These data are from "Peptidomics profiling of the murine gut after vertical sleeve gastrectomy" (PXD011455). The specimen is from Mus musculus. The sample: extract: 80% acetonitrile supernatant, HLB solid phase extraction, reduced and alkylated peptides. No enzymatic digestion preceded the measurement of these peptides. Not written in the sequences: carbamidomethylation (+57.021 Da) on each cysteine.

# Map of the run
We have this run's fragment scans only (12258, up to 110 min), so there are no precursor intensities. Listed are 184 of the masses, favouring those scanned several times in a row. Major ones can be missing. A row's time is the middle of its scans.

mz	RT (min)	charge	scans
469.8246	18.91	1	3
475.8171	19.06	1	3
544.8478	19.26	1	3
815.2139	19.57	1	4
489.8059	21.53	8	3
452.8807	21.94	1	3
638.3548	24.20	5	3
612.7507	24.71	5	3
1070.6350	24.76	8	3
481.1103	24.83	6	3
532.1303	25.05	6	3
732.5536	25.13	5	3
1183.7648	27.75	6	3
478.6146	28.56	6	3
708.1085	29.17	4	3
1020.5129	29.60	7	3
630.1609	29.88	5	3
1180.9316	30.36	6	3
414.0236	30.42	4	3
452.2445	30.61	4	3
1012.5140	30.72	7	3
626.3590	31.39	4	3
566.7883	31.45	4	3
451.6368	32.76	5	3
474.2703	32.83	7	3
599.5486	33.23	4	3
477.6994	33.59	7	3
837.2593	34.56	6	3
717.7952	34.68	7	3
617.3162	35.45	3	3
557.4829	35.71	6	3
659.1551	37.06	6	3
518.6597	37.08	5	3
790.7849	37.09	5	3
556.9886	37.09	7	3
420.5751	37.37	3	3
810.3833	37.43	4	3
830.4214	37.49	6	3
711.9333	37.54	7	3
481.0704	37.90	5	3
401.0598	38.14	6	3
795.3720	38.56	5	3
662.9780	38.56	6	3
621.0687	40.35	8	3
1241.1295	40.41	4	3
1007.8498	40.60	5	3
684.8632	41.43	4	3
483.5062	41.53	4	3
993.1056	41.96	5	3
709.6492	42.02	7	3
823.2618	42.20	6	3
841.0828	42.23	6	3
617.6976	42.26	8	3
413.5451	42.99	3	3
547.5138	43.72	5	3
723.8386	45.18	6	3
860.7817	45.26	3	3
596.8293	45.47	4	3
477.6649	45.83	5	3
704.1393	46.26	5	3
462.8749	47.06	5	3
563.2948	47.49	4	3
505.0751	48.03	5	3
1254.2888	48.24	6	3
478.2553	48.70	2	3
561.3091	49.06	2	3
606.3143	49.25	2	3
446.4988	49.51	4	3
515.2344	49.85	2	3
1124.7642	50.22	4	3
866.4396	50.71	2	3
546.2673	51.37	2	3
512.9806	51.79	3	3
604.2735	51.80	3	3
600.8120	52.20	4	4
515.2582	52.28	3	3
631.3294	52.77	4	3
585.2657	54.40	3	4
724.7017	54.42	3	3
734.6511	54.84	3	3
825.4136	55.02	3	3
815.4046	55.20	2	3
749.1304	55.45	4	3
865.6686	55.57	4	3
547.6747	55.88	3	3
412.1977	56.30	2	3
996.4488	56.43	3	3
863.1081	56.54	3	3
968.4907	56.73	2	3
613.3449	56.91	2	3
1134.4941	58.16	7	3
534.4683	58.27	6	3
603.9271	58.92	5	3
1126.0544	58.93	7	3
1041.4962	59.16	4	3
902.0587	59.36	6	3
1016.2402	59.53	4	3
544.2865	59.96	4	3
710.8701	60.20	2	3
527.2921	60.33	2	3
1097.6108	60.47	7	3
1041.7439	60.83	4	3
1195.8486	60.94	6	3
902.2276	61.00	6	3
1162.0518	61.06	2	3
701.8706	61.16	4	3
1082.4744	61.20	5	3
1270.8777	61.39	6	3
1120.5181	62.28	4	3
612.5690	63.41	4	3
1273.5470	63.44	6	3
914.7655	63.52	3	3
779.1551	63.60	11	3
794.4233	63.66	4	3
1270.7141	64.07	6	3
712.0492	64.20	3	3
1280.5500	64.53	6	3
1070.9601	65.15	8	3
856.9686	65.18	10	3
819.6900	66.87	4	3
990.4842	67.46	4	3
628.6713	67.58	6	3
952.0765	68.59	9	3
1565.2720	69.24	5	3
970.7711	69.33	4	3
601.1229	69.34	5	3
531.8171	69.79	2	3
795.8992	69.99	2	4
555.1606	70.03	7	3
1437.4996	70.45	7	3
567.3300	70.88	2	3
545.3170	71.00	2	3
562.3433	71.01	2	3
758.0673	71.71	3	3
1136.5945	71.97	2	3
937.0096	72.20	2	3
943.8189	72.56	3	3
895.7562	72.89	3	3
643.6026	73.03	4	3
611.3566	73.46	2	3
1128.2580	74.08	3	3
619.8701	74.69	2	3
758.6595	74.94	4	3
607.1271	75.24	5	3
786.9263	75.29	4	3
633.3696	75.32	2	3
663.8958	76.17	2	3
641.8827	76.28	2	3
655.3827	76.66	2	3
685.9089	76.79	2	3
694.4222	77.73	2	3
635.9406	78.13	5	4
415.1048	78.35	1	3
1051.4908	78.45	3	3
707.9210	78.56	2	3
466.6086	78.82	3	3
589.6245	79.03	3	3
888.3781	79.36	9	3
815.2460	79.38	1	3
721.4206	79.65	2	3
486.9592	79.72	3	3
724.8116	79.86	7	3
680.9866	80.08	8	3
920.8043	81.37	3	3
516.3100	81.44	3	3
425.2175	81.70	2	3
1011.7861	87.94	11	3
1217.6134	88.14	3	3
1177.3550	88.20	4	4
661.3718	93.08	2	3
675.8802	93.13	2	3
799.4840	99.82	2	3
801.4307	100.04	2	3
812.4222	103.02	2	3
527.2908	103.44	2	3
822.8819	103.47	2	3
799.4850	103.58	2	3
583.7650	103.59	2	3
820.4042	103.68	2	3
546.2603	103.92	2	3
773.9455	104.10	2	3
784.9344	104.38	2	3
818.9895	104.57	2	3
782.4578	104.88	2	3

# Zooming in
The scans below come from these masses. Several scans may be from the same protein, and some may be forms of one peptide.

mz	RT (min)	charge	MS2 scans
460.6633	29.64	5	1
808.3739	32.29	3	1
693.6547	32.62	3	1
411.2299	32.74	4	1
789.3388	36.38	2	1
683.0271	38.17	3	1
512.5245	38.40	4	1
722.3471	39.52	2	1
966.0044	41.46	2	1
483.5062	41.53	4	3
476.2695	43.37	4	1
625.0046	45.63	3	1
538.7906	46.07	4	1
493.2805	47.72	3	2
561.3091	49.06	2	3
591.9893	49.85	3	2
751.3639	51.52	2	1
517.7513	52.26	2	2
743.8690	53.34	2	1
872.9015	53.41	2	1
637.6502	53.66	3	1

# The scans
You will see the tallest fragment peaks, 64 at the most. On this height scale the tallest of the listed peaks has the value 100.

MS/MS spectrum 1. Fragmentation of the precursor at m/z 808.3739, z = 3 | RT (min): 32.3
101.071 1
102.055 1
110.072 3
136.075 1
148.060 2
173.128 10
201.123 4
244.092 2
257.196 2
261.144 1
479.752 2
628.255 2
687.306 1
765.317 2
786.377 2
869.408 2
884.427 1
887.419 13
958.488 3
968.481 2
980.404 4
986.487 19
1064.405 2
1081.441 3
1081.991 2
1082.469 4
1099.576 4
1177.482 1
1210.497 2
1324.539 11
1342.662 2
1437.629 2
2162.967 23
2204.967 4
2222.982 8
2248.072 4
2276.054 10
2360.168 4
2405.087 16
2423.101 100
Putative peptide: TVETRDGQVINETSQHHDDLE, 99%
From: Vimentin (Vim, P20152)
What each peak is:
y1 +E 148.060
y2 +L 261.144
y5 +HDD 628.255
y6 +H 765.317
y8 +SQ 980.404
y9 +T 1081.441
y10 +E 1210.497
y11 +N 1324.539
y12 +I 1437.629
y19 2222.982
b2 +TV 201.123
b8 887.419
b9 +V 986.487
b10 +I 1099.576
b12 +NE 1342.662
b19 2162.967
b19^2+ 1081.991
b20 +L 2276.054
y19-H2O 2204.967
b8-H2O 869.408
b9-H2O 968.481
a2 173.128
a9 958.488
prec 2423.101
internal NE 244.092
Imm-Q 101.071
Imm-E 102.055
Imm-H 110.072

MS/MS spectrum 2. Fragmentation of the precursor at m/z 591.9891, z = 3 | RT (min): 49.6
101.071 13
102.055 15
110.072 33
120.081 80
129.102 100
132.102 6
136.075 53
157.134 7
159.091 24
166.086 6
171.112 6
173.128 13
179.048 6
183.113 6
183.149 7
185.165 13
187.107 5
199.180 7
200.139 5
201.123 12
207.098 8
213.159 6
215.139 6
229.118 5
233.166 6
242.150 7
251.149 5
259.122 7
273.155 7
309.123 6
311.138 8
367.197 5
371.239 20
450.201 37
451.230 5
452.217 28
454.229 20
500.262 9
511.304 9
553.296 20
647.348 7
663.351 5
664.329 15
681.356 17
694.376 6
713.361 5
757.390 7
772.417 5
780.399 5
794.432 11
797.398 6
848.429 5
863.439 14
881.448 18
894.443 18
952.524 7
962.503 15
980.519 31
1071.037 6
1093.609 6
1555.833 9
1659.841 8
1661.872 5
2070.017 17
Putative peptide: IFLHPGESVIQVSGKY, 99%
From: Zymogen granule membrane protein 16 (Zg16, Q8K0C5)
What each peak is:
y3 +GKY 367.197
y4 +S 454.229
y5 +V 553.296
y6 +Q 681.356
b4 511.304
b8 881.448
b9 +V 980.519
b10 +I 1093.609
y6-H2O 663.351
y6-NH3 664.329
b8-H2O 863.439
b9-H2O 962.503
a2 233.166
a9 952.524
internal VI-CO 185.165
internal SV 187.107
internal VI 213.159
internal IQ 242.150
internal LH 251.149
internal SGK 273.155
Imm-Q 101.071
Imm-E 102.055
Imm-H 110.072
Imm-F 120.081
Imm-Y 136.075

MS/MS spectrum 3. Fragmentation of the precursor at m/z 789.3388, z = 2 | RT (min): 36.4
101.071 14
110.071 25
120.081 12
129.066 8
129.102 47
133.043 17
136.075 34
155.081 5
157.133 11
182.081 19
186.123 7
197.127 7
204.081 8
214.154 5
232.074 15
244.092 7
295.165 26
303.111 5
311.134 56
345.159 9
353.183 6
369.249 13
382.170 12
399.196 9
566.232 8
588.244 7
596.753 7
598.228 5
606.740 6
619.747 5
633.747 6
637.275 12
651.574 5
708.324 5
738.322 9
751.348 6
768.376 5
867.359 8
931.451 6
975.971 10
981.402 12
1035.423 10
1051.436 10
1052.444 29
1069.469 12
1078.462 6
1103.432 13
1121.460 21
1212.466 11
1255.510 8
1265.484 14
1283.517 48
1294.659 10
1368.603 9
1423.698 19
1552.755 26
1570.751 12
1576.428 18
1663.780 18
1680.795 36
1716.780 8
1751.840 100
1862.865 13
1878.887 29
Putative peptide: YGKGCATENACALY, 99%
From: EP1 (Lypd8l, Q6YI28)
What each peak is:
y1 +Y 182.081
y2 +L 295.165
b5 566.232
b6 +A 637.275
b7 +T 738.322
b8 +E 867.359
b9 +N 981.402
b10 +A 1052.444
b11 +C 1212.466
b11^2+ 606.740
b12 +A 1283.517
b10-NH3 1035.423
b11-NH3^2+ 598.228
b12-NH3^2+ 633.747
a12 1255.510
internal ACA 303.111
internal CAL 345.159
Imm-C(cam) 133.043
Imm-Y 136.075

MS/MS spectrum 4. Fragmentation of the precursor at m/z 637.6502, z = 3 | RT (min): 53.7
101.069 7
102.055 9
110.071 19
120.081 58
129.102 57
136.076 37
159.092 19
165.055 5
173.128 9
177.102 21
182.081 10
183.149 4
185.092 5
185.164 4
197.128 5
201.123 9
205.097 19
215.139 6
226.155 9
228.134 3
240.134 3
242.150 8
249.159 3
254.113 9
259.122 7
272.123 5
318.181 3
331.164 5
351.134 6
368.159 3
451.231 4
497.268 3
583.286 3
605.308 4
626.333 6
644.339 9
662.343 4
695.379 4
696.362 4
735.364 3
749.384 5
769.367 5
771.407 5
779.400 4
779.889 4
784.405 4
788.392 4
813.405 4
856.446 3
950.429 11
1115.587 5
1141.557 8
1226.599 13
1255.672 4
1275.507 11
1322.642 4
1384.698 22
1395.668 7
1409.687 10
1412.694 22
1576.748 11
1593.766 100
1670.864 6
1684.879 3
Putative peptide: GFIPSSPKFPKDNQWY, 90%
From: Proline rich, lacrimal 1 (Prol1, E9PYQ4)
What each peak is:
y1 +Y 182.081
y2 +W 368.159
y7 950.429
y10 +PKF 1322.642
y11 +S 1409.687
y13 +PS 1593.766
b2 +GF 205.097
b3 +I 318.181
y13-NH3 1576.748
a2 177.102
internal PS 185.092
internal PK 226.155
internal PSS-H2O 254.113
internal PSS 272.123
internal PSSPK 497.268
internal PKDNQ 583.286
internal PSSPKF 644.339
internal PKDNQW 769.367
Imm-Q 101.069
Imm-F 120.081
Imm-Y 136.076
Imm-W 159.092

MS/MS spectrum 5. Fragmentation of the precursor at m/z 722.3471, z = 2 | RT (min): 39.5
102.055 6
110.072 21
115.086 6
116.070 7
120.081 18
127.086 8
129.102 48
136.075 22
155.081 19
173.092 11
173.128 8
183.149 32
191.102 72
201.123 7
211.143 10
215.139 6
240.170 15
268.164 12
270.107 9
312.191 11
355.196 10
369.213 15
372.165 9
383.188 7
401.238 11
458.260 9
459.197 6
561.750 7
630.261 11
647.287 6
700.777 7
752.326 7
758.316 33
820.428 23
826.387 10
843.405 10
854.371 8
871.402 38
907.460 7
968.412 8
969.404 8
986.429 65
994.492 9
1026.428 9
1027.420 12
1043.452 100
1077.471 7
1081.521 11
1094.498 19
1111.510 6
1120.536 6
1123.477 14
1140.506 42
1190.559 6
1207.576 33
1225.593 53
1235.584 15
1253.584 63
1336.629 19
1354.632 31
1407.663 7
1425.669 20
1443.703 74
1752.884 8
Putative peptide: FSHSGNQLDGPITA, 99%
From: Zymogen granule membrane protein 16 (Zg16, Q8K0C5)
What each peak is:
y2 +TA 191.102
y4 +PI 401.238
y5 +G 458.260
b3 +FSH 372.165
b4 +S 459.197
b6 +GN 630.261
b7 +Q 758.316
b8 +L 871.402
b9 +D 986.429
b10 +G 1043.452
b11 +P 1140.506
b12 +I 1253.584
b13 +T 1354.632
y2-H2O 173.092
b8-NH3 854.371
b9-H2O 968.412
b9-NH3 969.404
b10-NH3 1026.428
b11-NH3 1123.477
b11-H2O^2+ 561.750
b12-H2O 1235.584
b13-H2O 1336.629
a8 843.405
a12 1225.593
internal GP-CO 127.086
internal GP 155.081
internal PI-CO 183.149
internal PI 211.143
internal IT 215.139
internal GPI 268.164
internal DGP 270.107
internal PIT 312.191
internal GPIT 369.213
Imm-H 110.072
Imm-F 120.081

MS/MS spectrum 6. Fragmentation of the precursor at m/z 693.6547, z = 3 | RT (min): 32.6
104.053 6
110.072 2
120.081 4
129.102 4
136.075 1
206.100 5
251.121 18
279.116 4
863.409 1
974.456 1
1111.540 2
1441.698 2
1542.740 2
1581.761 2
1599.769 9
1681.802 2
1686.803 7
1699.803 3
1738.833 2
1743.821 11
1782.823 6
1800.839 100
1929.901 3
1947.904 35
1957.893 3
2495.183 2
Putative peptide: MFGGSGTSSRPSSNRSYVTT, 90%
From: Vimentin (Vim, P20152)
What each peak is:
y10 1111.540
y13 +SSR 1441.698
y14 +T 1542.740
y15 +G 1599.769
y16 +S 1686.803
y17 +G 1743.821
y18 +G 1800.839
y19 +F 1947.904
y19^2+ 974.456
b2 +MF 279.116
y15-H2O 1581.761
y17-H2O^2+ 863.409
y18-H2O 1782.823
y19-H2O 1929.901
a2 251.121
Imm-M 104.053
Imm-F 120.081
Imm-Y 136.075

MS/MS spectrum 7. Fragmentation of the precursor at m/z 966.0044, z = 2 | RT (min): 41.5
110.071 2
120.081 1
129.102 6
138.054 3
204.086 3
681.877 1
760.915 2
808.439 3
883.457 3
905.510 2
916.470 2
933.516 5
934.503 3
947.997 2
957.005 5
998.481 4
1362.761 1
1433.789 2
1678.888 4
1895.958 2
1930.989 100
Putative peptide: VTDKGRYLPFGKASGTSF, 90%
From: Zymogen granule membrane protein 16 (Zg16, Q8K0C5)
What each peak is:
y10 998.481
y15^2+ 808.439
y17^2+ +TD 916.470
b8 933.516
b12 1362.761
b12^2+ 681.877
b13 +A 1433.789
b14^2+ +S 760.915
b16 +GT 1678.888
b17^2+ +S 883.457
prec-H2O^2+ 957.005
prec 1930.989
Imm-F 120.081

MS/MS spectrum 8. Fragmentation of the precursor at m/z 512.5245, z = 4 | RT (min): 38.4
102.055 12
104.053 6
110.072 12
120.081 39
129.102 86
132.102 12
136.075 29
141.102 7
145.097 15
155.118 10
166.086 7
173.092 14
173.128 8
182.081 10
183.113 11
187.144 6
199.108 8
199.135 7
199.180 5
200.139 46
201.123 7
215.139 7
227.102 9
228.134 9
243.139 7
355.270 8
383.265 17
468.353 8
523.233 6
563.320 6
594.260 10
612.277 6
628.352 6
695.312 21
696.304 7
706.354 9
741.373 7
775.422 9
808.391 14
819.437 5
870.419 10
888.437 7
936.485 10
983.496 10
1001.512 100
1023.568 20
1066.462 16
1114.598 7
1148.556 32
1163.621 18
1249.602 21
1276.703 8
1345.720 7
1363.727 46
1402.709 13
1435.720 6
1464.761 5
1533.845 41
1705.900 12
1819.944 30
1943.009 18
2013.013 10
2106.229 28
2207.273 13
Putative peptide: NINAAKSSFLPEEEKKEL, 90%
From: Adenosine deaminase (Ada, P03958)
What each peak is:
y1 +L 132.102
y6 775.422
y8 +PE 1001.512
y9 +L 1114.598
y12 +SSF 1435.720
y15 +AAK 1705.900
y16 +N 1819.944
b2 +NI 228.134
y8-H2O 983.496
a2 200.139
internal PEEEKK 741.373
Imm-E 102.055
Imm-F 120.081

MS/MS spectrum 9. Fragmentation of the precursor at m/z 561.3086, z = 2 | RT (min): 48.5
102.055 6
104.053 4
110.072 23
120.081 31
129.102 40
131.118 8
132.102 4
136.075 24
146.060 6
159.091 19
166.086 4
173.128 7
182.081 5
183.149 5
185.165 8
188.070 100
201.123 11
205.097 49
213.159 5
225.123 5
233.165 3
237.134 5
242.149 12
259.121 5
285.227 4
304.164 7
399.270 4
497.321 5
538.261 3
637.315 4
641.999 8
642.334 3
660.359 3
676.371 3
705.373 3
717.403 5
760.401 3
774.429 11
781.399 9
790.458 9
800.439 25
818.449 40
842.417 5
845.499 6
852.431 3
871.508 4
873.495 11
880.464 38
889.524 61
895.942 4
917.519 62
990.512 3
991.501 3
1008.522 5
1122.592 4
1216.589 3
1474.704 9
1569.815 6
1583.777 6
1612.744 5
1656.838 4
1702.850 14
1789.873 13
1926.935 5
Putative peptide: LQVRYGTVW, 99%
From: Zymogen granule membrane protein 16 (Zg16, Q8K0C5)
What each peak is:
y1 +W 205.097
y2 +V 304.164
y6 781.399
y7 +V 880.464
y8 +Q 1008.522
b2 +LQ 242.149
b4 +VR 497.321
b6 +YG 717.403
b7 +T 818.449
b8 +V 917.519
y8-H2O 990.512
y8-NH3 991.501
b2-NH3 225.123
b7-H2O 800.439
a7 790.458
a8 889.524
Imm-Y 136.075
Imm-W 159.091

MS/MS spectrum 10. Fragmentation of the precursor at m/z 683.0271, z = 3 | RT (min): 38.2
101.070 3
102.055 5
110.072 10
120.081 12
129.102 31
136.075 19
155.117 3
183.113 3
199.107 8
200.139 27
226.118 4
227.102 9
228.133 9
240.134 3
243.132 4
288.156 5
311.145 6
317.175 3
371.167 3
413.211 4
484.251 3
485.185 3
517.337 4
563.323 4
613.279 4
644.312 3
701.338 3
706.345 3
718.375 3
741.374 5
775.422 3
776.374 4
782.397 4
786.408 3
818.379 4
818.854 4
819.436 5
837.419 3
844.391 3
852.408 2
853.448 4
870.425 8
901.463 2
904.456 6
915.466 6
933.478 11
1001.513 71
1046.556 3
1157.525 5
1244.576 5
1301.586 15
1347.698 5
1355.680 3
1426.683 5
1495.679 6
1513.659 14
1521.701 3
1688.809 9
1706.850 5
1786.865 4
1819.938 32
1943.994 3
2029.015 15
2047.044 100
Same neutral mass as scan 8, at another charge and at about the same time. Shared peaks include that scan's b2, y6, y8 and y16.
Putative peptide: NINAAKSSFLPEEEKKEL, 99%
From: Adenosine deaminase (Ada, P03958)
What each peak is:
y4 517.337
y6 +EE 775.422
y7 +E 904.456
y8 +P 1001.513
y12^2+ 718.375
y15^2+ +AAK 853.448
y16 +N 1819.938
b2 +NI 228.133
b4 +NA 413.211
b5 +A 484.251
b8 +KSS 786.408
b9 +F 933.478
b10 +L 1046.556
y2-H2O 243.132
y16-H2O^2+ 901.463
b9-H2O 915.466
a2 200.139
internal PEEE 485.185
internal PEEEK 613.279
internal PEEEKK 741.374
Imm-E 102.055
Imm-F 120.081

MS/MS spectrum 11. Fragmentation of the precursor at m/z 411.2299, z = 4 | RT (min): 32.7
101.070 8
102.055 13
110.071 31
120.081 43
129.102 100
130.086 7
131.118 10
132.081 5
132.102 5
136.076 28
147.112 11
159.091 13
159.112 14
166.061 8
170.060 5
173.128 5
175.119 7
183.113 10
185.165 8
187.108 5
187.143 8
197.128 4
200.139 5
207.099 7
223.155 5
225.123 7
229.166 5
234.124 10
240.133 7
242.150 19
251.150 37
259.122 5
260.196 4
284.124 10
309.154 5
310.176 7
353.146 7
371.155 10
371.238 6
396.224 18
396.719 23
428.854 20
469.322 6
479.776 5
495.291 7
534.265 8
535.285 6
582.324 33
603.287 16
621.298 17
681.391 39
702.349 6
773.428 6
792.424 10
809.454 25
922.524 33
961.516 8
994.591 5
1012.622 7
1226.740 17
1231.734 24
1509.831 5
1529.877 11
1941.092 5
Putative peptide: LHPGESVIQVSGKYK, 99%
From: Zymogen granule membrane protein 16 (Zg16, Q8K0C5)
What each peak is:
y1 +K 147.112
y2 +Y 310.176
y4 +GK 495.291
y5 +S 582.324
y6 +V 681.391
y7 +Q 809.454
b2 +LH 251.150
b5 +PGE 534.265
b6 +S 621.298
b9 +VIQ 961.516
y1-H2O 129.102
y1-NH3 130.086
y7-NH3 792.424
y7-H2O^2+ 396.224
y7-NH3^2+ 396.719
b6-H2O 603.287
b7-H2O 702.349
a2 223.155
internal SV-CO 159.112
internal SV 187.108
internal IQ 242.150
internal PGE 284.124
internal PGES 371.155
Imm-Q 101.070
Imm-E 102.055
Imm-H 110.071
Imm-Y 136.076

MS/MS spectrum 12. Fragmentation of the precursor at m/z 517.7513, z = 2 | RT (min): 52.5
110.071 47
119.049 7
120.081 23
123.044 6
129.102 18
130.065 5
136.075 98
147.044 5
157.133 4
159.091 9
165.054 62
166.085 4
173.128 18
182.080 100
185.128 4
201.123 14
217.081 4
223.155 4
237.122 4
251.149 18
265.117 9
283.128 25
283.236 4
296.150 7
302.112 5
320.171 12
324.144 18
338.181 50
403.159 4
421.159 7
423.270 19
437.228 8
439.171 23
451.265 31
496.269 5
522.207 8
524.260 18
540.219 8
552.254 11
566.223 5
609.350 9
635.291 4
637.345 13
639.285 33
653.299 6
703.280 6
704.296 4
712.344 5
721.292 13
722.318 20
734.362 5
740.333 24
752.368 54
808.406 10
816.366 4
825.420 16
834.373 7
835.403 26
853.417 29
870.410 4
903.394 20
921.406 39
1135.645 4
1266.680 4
Putative peptide: ISLHWDTY, 99%
From: Zymogen granule membrane protein 16 (Zg16, Q8K0C5)
What each peak is:
y1 +Y 182.080
y2 +T 283.128
y5 +HWD 721.292
y6 +L 834.373
y7 +S 921.406
b2 +IS 201.123
b4 +LH 451.265
b5 +W 637.345
b6 +D 752.368
b7 +T 853.417
y2-H2O 265.117
y4-H2O 566.223
y5-H2O 703.280
y6-H2O 816.366
y7-H2O 903.394
b6-H2O 734.362
b7-H2O 835.403
a2 173.128
a4 423.270
a5 609.350
a7 825.420
internal DT 217.081
internal LH-CO 223.155
internal LH 251.149
internal HW-CO 296.150
internal WD 302.112
internal SLH-H2O 320.171
internal HW 324.144
internal SLH 338.181
internal WDT 403.159
internal LHW 437.228
internal HWD 439.171
internal SLHW 524.260
internal HWDT 540.219
internal LHWD 552.254
Imm-H 110.071
Imm-Y 136.075
Imm-W 159.091

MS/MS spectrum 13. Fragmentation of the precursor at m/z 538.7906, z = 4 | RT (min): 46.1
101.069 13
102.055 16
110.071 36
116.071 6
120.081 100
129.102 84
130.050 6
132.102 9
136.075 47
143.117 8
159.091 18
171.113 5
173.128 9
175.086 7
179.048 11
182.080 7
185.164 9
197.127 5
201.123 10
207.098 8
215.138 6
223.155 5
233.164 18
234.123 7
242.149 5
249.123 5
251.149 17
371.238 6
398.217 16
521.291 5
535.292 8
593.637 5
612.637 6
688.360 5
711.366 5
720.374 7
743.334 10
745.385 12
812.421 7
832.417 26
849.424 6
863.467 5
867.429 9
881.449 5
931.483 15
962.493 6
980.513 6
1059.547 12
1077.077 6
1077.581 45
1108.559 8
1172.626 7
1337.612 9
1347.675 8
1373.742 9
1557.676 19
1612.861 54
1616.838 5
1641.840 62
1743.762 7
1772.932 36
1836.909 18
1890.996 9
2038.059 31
Compared with scan 2, this peptide measures about 378.19 Da heavier. Shared peaks include scan 2's b8 and b9. Shifted by that mass: that scan's y3 to 745.385 (y6 here), y4 to 832.417 (y7 here), y5 to 931.483 (y8 here), y6 to 1059.547 (y9 here).
Putative peptide: IFLHPGESVIQVSGKYKSY, 99%
From: Zymogen granule membrane protein 16 (Zg16, Q8K0C5)
What each peak is:
y1 +Y 182.080
y5 688.360
y6 +G 745.385
y7 +S 832.417
y8 +V 931.483
y9 +Q 1059.547
y10 +I 1172.626
y15 1641.840
y16^3+ +H 593.637
b8 881.449
b9 +V 980.513
y15-H2O^2+ 812.421
a2 233.164
internal FLH 398.217
Imm-Q 101.069
Imm-E 102.055
Imm-H 110.071
Imm-F 120.081
Imm-Y 136.075

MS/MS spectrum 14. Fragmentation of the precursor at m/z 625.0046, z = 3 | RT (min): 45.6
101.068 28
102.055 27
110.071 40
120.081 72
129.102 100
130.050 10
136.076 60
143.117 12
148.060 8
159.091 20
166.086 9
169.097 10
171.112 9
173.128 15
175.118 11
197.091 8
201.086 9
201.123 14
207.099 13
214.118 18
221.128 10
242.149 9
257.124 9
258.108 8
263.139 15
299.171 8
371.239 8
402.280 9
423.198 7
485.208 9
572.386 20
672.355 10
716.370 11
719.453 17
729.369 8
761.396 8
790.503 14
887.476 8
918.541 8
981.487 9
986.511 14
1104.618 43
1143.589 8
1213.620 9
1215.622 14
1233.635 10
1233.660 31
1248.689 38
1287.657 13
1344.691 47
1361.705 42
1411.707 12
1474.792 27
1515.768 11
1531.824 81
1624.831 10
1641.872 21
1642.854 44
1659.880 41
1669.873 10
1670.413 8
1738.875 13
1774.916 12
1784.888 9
Putative peptide: VNQGLQEGEQAFGIKVR, 99%
From: Adenosine deaminase (Ada, P03958)
What each peak is:
y1 +R 175.118
y3 +KV 402.280
y5 +GI 572.386
y6 +F 719.453
y7 +A 790.503
y8 +Q 918.541
y10 +GE 1104.618
y11 +E 1233.660
y12 +Q 1361.705
y13 +L 1474.792
y14 +G 1531.824
y15 +Q 1659.880
y16^2+ +N 887.476
b2 +VN 214.118
y12-NH3 1344.691
y12-H2O^2+ 672.355
y15-H2O 1641.872
y15-NH3 1642.854
b2-NH3 197.091
internal GL-CO 143.117
internal GL 171.112
internal LQ 242.149
internal QE 258.108
internal QGL 299.171
Imm-E 102.055
Imm-F 120.081

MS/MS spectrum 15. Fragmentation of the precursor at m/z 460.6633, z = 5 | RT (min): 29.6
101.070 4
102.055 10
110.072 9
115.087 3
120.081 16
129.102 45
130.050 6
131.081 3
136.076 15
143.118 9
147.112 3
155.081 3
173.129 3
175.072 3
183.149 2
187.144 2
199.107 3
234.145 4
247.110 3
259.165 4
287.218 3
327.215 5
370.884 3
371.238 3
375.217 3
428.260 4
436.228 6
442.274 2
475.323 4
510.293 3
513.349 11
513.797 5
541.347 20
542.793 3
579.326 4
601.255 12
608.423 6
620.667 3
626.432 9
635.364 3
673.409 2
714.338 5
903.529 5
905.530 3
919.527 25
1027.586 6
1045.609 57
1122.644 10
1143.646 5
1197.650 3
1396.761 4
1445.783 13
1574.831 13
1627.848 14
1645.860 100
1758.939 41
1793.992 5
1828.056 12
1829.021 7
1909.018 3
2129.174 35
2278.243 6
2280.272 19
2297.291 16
Putative peptide: GIRLTIAEERDKRLAAKQSSG, 90%
From: Small ribosomal subunit protein eS4 (Rps4x, P62702)
What each peak is:
y10 1045.609
y13 +ERD 1445.783
y14 +E 1574.831
y15 +A 1645.860
y16 +I 1758.939
y17^3+ +T 620.667
y19 +RL 2129.174
b3 +GIR 327.215
b5 +LT 541.347
y10-H2O 1027.586
y15-H2O 1627.848
b10-NH3 1122.644
a2 143.118
a5 513.349
internal SS 175.072
internal RLT 371.238
Imm-Q 101.070
Imm-E 102.055

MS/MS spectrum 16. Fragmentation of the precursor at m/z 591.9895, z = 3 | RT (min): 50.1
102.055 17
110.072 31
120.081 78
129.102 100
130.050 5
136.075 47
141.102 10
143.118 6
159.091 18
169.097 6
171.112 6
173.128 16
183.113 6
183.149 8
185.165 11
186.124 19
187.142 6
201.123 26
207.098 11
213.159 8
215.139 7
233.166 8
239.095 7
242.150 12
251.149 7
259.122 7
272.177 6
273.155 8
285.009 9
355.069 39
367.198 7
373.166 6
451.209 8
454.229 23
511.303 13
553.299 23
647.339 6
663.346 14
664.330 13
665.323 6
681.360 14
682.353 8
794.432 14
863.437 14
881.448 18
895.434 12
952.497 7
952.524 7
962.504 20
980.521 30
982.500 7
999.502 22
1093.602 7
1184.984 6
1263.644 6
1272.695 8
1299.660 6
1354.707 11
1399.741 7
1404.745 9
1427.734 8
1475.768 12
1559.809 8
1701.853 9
The same precursor as scan 2. Recurring here: scan 2's b4, b8, b9, b10, y3, y4, y5 and y6.
Putative peptide: IFLHPGESVIQVSGKY, 99%
From: Zymogen granule membrane protein 16 (Zg16, Q8K0C5)
What each peak is:
y3 +GKY 367.198
y4 +S 454.229
y5 +V 553.299
y6 +Q 681.360
y12 1263.644
b4 511.303
b8 881.448
b9 +V 980.521
b10 +I 1093.602
y6-H2O 663.346
y6-NH3 664.330
b8-H2O 863.437
b9-H2O 962.504
a2 233.166
a9 952.524
internal VI-CO 185.165
internal GK 186.124
internal VI 213.159
internal IQ 242.150
internal LH 251.149
internal SGK 273.155
Imm-E 102.055
Imm-H 110.072
Imm-F 120.081
Imm-Y 136.075

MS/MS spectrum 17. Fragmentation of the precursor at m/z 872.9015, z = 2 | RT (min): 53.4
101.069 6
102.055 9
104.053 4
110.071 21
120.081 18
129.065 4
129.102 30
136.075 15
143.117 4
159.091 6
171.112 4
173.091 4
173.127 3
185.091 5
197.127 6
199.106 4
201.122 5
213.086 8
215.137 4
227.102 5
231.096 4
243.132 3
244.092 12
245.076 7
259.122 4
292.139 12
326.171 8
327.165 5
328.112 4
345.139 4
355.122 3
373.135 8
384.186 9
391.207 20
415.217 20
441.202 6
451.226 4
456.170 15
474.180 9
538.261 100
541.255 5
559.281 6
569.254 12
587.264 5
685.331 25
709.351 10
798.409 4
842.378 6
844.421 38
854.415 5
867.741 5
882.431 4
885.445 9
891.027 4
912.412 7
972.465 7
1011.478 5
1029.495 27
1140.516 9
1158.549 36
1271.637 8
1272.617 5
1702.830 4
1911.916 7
Putative peptide: AGDETIEGSSLFPGHVE, 99%
From: Adenosine deaminase (Ada, P03958)
What each peak is:
y3 +HVE 384.186
y4 +G 441.202
y5 +P 538.261
y6 +F 685.331
y7 +L 798.409
y8 +S 885.445
y9 +S 972.465
y10 +G 1029.495
y11 +E 1158.549
y12 +I 1271.637
b2 +AG 129.065
b3 +D 244.092
b4 +E 373.135
b5 +T 474.180
b6 +I 587.264
y10-H2O 1011.478
y11-H2O 1140.516
b4-H2O 355.122
b5-H2O 456.170
b6-H2O 569.254
a2 101.069
a4 345.139
internal SL-CO 173.127
internal TI-H2O 197.127
internal SL 201.122
internal ET-H2O 213.086
internal TI 215.137
internal ET 231.096
internal IE 243.132
internal DE 245.076
internal PGH 292.139
internal PGHV 391.207
Imm-E 102.055
Imm-H 110.071
Imm-F 120.081

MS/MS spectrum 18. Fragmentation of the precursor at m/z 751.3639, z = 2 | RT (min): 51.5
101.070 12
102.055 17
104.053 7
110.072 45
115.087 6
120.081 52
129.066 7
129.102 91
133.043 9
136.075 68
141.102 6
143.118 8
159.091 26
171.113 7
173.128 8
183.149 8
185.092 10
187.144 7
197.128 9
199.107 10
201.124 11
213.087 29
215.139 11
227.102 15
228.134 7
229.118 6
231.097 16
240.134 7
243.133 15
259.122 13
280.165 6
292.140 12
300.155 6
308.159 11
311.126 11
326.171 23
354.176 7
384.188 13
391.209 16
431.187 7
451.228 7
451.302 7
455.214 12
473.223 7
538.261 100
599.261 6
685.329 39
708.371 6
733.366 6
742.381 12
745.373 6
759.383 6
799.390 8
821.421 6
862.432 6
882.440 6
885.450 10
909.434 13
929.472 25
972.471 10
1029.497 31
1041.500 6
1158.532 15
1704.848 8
Against scan 17, this peptide measures about 243.08 Da lighter. The peaks in common include that scan's y3, y5, y6, y8, y9, y10 and y11.
Putative peptide: ETIEGSSLFPGHVE, 99%
From: Adenosine deaminase (Ada, P03958)
What each peak is:
y3 +HVE 384.188
y5 +PG 538.261
y6 +F 685.329
y8 +SL 885.450
y9 +S 972.471
y10 +G 1029.497
y11 +E 1158.532
b2 +ET 231.097
b4 +IE 473.223
y2-H2O 229.118
b2-H2O 213.087
b3-H2O 326.171
b4-H2O 455.214
b6-H2O 599.261
a1 102.055
internal SL-CO 173.128
internal TI-CO 187.144
internal TI-H2O 197.128
internal SL 201.124
internal TI 215.139
internal IE 243.133
internal PGH 292.140
internal IEG 300.155
internal PGHV 391.209
Imm-H 110.072
Imm-F 120.081

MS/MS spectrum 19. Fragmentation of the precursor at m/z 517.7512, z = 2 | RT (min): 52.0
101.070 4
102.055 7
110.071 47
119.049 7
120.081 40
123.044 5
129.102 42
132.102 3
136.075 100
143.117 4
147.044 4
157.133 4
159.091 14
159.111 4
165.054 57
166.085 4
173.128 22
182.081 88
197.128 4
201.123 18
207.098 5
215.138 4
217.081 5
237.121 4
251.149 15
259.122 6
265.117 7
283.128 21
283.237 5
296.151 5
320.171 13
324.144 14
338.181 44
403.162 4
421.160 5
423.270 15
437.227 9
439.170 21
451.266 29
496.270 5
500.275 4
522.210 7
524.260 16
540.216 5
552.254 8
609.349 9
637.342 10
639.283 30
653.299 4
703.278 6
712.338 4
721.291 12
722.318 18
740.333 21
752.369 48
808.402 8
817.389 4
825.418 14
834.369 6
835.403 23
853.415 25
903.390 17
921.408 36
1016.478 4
Same precursor as scan 12. Shared peaks include that scan's b5, b6, b7, y1, y2, y5, y6 and y7.
Putative peptide: ISLHWDTY, 98%
From: Zymogen granule membrane protein 16 (Zg16, Q8K0C5)
What each peak is:
y1 +Y 182.081
y2 +T 283.128
y5 +HWD 721.291
y6 +L 834.369
y7 +S 921.408
b2 +IS 201.123
b4 +LH 451.266
b5 +W 637.342
b6 +D 752.369
b7 +T 853.415
y2-H2O 265.117
y5-H2O 703.278
y7-H2O 903.390
b7-H2O 835.403
a2 173.128
a4 423.270
a5 609.349
a7 825.418
internal DT 217.081
internal LH 251.149
internal HW-CO 296.151
internal SLH-H2O 320.171
internal HW 324.144
internal SLH 338.181
internal WDT 403.162
internal LHW 437.227
internal HWD 439.170
internal SLHW 524.260
internal HWDT 540.216
internal LHWD 552.254
Imm-H 110.071
Imm-Y 136.075
Imm-W 159.091

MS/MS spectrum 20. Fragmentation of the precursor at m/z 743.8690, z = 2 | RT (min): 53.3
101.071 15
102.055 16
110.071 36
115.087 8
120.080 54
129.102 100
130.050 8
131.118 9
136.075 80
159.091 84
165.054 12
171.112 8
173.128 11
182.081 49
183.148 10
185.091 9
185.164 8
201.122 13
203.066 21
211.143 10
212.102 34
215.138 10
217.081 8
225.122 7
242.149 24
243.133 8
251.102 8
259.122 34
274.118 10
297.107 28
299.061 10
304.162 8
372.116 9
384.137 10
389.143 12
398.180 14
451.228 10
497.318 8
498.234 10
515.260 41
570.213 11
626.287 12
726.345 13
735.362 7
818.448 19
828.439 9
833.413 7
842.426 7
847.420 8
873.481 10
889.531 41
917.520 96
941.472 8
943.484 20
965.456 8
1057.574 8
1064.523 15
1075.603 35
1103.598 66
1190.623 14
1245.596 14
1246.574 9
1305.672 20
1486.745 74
Compared with scan 9, the neutral mass is about 365.12 Da heavier. Shared peaks include scan 9's b2, b4, b7 and b8. Moved by the same mass: scan 9's y1 to 570.213 (y4 here), y7 to 1245.596 (y10 here).
Putative peptide: LQVRYGTVWSDY, 99%
From: Zymogen granule membrane protein 16 (Zg16, Q8K0C5)
What each peak is:
y1 +Y 182.081
y2 +D 297.107
y3 +S 384.137
y4 +W 570.213
y10 1245.596
b2 +LQ 242.149
b4 +VR 497.318
b7 +YGT 818.448
b8 +V 917.520
b9 +W 1103.598
b10 +S 1190.623
b11 +D 1305.672
b2-NH3 225.122
a9 1075.603
prec-NH3^2+ 735.362
internal WSD 389.143
Imm-Q 101.071
Imm-Y 136.075
Imm-W 159.091

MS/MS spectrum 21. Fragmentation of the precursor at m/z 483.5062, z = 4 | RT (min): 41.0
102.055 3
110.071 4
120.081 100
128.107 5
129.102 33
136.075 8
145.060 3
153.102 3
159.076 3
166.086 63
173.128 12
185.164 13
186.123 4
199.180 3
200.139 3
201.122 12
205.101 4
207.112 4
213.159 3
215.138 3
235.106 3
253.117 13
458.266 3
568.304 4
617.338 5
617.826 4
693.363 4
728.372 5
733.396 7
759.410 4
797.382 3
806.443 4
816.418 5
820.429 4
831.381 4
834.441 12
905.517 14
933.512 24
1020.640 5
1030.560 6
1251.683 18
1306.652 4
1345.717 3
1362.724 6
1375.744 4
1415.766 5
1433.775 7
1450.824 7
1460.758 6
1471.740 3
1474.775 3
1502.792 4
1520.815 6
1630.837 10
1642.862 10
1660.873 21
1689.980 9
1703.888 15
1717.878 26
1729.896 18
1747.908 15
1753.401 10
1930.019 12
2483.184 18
Putative peptide: VTDKGRYLPFGKASGTSF, 99%
From: Zymogen granule membrane protein 16 (Zg16, Q8K0C5)
What each peak is:
y1 +F 166.086
y2 +S 253.117
b2 +VT 201.122
b7 820.429
b8 +L 933.512
b9 +P 1030.560
b11^2+ +FG 617.826
b13 +KA 1433.775
b14 +S 1520.815
y2-H2O 235.106
b12-NH3 1345.717
b13-H2O 1415.766
b14-H2O 1502.792
b16-H2O 1660.873
b17-H2O 1747.908
a2 173.128
a8 905.517
internal SG 145.060
internal AS 159.076
internal KG 186.123
internal KA 200.139
Imm-F 120.081
Imm-Y 136.075

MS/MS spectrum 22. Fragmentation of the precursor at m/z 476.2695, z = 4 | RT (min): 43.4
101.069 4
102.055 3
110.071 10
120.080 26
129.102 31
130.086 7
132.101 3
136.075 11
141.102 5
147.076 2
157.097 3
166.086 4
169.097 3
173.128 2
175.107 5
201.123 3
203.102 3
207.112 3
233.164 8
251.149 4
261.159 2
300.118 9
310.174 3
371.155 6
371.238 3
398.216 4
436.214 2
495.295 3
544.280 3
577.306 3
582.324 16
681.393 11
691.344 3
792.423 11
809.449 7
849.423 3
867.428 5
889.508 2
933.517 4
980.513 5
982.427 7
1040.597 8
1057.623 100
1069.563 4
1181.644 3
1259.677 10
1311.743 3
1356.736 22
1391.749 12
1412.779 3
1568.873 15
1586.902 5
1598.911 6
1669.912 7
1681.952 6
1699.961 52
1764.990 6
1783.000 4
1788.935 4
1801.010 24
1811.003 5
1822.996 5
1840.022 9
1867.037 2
Relative to scan 16, this peptide measures about 128.10 Da heavier. The peaks in common include that scan's b9. Moved by the same mass: that scan's y3 to 495.295 (y4 here), y4 to 582.324 (y5 here), y5 to 681.393 (y6 here), y6 to 809.449 (y7 here), y12 to 1391.749 (y13 here).
Putative peptide: IFLHPGESVIQVSGKYK, 99%
From: Zymogen granule membrane protein 16 (Zg16, Q8K0C5)
What each peak is:
y2 +YK 310.174
y4 +GK 495.295
y5 +S 582.324
y6 +V 681.393
y7 +Q 809.449
y13 1391.749
b2 +IF 261.159
b9 980.513
y1-H2O 129.102
y1-NH3 130.086
y2-NH3^2+ 147.076
y7-NH3 792.423
a2 233.164
internal PGES 371.155
internal FLH 398.216
Imm-Q 101.069
Imm-E 102.055
Imm-H 110.071
Imm-F 120.080
Imm-Y 136.075

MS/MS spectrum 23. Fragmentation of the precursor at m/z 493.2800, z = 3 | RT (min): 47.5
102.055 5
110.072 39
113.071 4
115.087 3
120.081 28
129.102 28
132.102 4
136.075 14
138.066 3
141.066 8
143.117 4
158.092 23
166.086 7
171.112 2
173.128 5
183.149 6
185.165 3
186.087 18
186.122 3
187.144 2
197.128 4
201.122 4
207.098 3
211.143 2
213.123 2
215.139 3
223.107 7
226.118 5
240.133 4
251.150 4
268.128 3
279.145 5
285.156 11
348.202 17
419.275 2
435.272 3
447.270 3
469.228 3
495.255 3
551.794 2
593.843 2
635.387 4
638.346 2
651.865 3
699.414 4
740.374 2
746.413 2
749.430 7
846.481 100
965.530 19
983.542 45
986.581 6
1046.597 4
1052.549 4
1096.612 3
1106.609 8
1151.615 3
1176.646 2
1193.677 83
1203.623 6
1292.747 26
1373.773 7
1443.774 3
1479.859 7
Putative peptide: NAVPLHPNTVLRF, 99%
From: Zymogen granule membrane protein 16 (Zg16, Q8K0C5)
What each peak is:
y1 +F 166.086
y3 +LR 435.272
y5 +TV 635.387
y6 +N 749.430
y7 +P 846.481
y8 +H 983.542
y10 +PL 1193.677
y11 +V 1292.747
b2 +NA 186.087
b3 +V 285.156
y8-H2O 965.530
y10-NH3 1176.646
b3-NH3 268.128
a2 158.092
internal AV-CO 143.117
internal AV 171.112
internal TV-CO 173.128
internal PL-CO 183.149
internal VP 197.128
internal TV 201.122
internal PL 211.143
internal LH 251.150
internal PLH 348.202
internal VPLH 447.270
Imm-H 110.072
Imm-F 120.081

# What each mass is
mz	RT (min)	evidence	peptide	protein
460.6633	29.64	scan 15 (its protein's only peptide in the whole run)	GIRLTIAEERDKRLAAKQSSG	Rps4x (rests on one peptide)
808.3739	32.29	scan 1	TVETRDGQVINETSQHHDDLE	Vim
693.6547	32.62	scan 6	MFGGSGTSSRPSSNRSYVTT	Vim
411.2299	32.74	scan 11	LHPGESVIQVSGKYK	Zg16
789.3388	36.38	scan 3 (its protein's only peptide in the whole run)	YGKGCATENACALY	Lypd8l (rests on one peptide)
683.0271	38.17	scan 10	NINAAKSSFLPEEEKKEL	Ada
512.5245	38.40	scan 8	NINAAKSSFLPEEEKKEL	Ada
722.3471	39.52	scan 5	FSHSGNQLDGPITA	Zg16
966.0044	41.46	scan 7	VTDKGRYLPFGKASGTSF	Zg16
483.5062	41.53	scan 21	VTDKGRYLPFGKASGTSF	Zg16
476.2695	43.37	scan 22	IFLHPGESVIQVSGKYK	Zg16
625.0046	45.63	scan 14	VNQGLQEGEQAFGIKVR	Ada
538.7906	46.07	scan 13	IFLHPGESVIQVSGKYKSY	Zg16
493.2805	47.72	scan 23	NAVPLHPNTVLRF	Zg16
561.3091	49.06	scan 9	LQVRYGTVW	Zg16
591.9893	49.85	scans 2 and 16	IFLHPGESVIQVSGKY	Zg16
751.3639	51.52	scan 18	ETIEGSSLFPGHVE	Ada
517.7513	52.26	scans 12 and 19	ISLHWDTY	Zg16
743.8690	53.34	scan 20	LQVRYGTVWSDY	Zg16
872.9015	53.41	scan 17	AGDETIEGSSLFPGHVE	Ada
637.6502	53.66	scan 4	GFIPSSPKFPKDNQWY	Prol1

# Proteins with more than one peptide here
- Scans 1 and 6: 2 peptides of Vimentin (Vim, P20152). These scans cover residues 14-33 and 446-466 of its 466 residues.
- Scans 2, 5, 7, 9, 11, 12, 13, 16, 19, 20, 21, 22 and 23: 10 peptides of Zymogen granule membrane protein 16 (Zg16, Q8K0C5). These scans cover residues 38-51, 64-75, 86-104, 111-141 and 153-160 of its 167 residues.
- Scans 8, 10, 14, 17 and 18: 4 peptides of Adenosine deaminase (Ada, P03958). These scans cover residues 133-149, 183-199 and 326-343 of its 352 residues.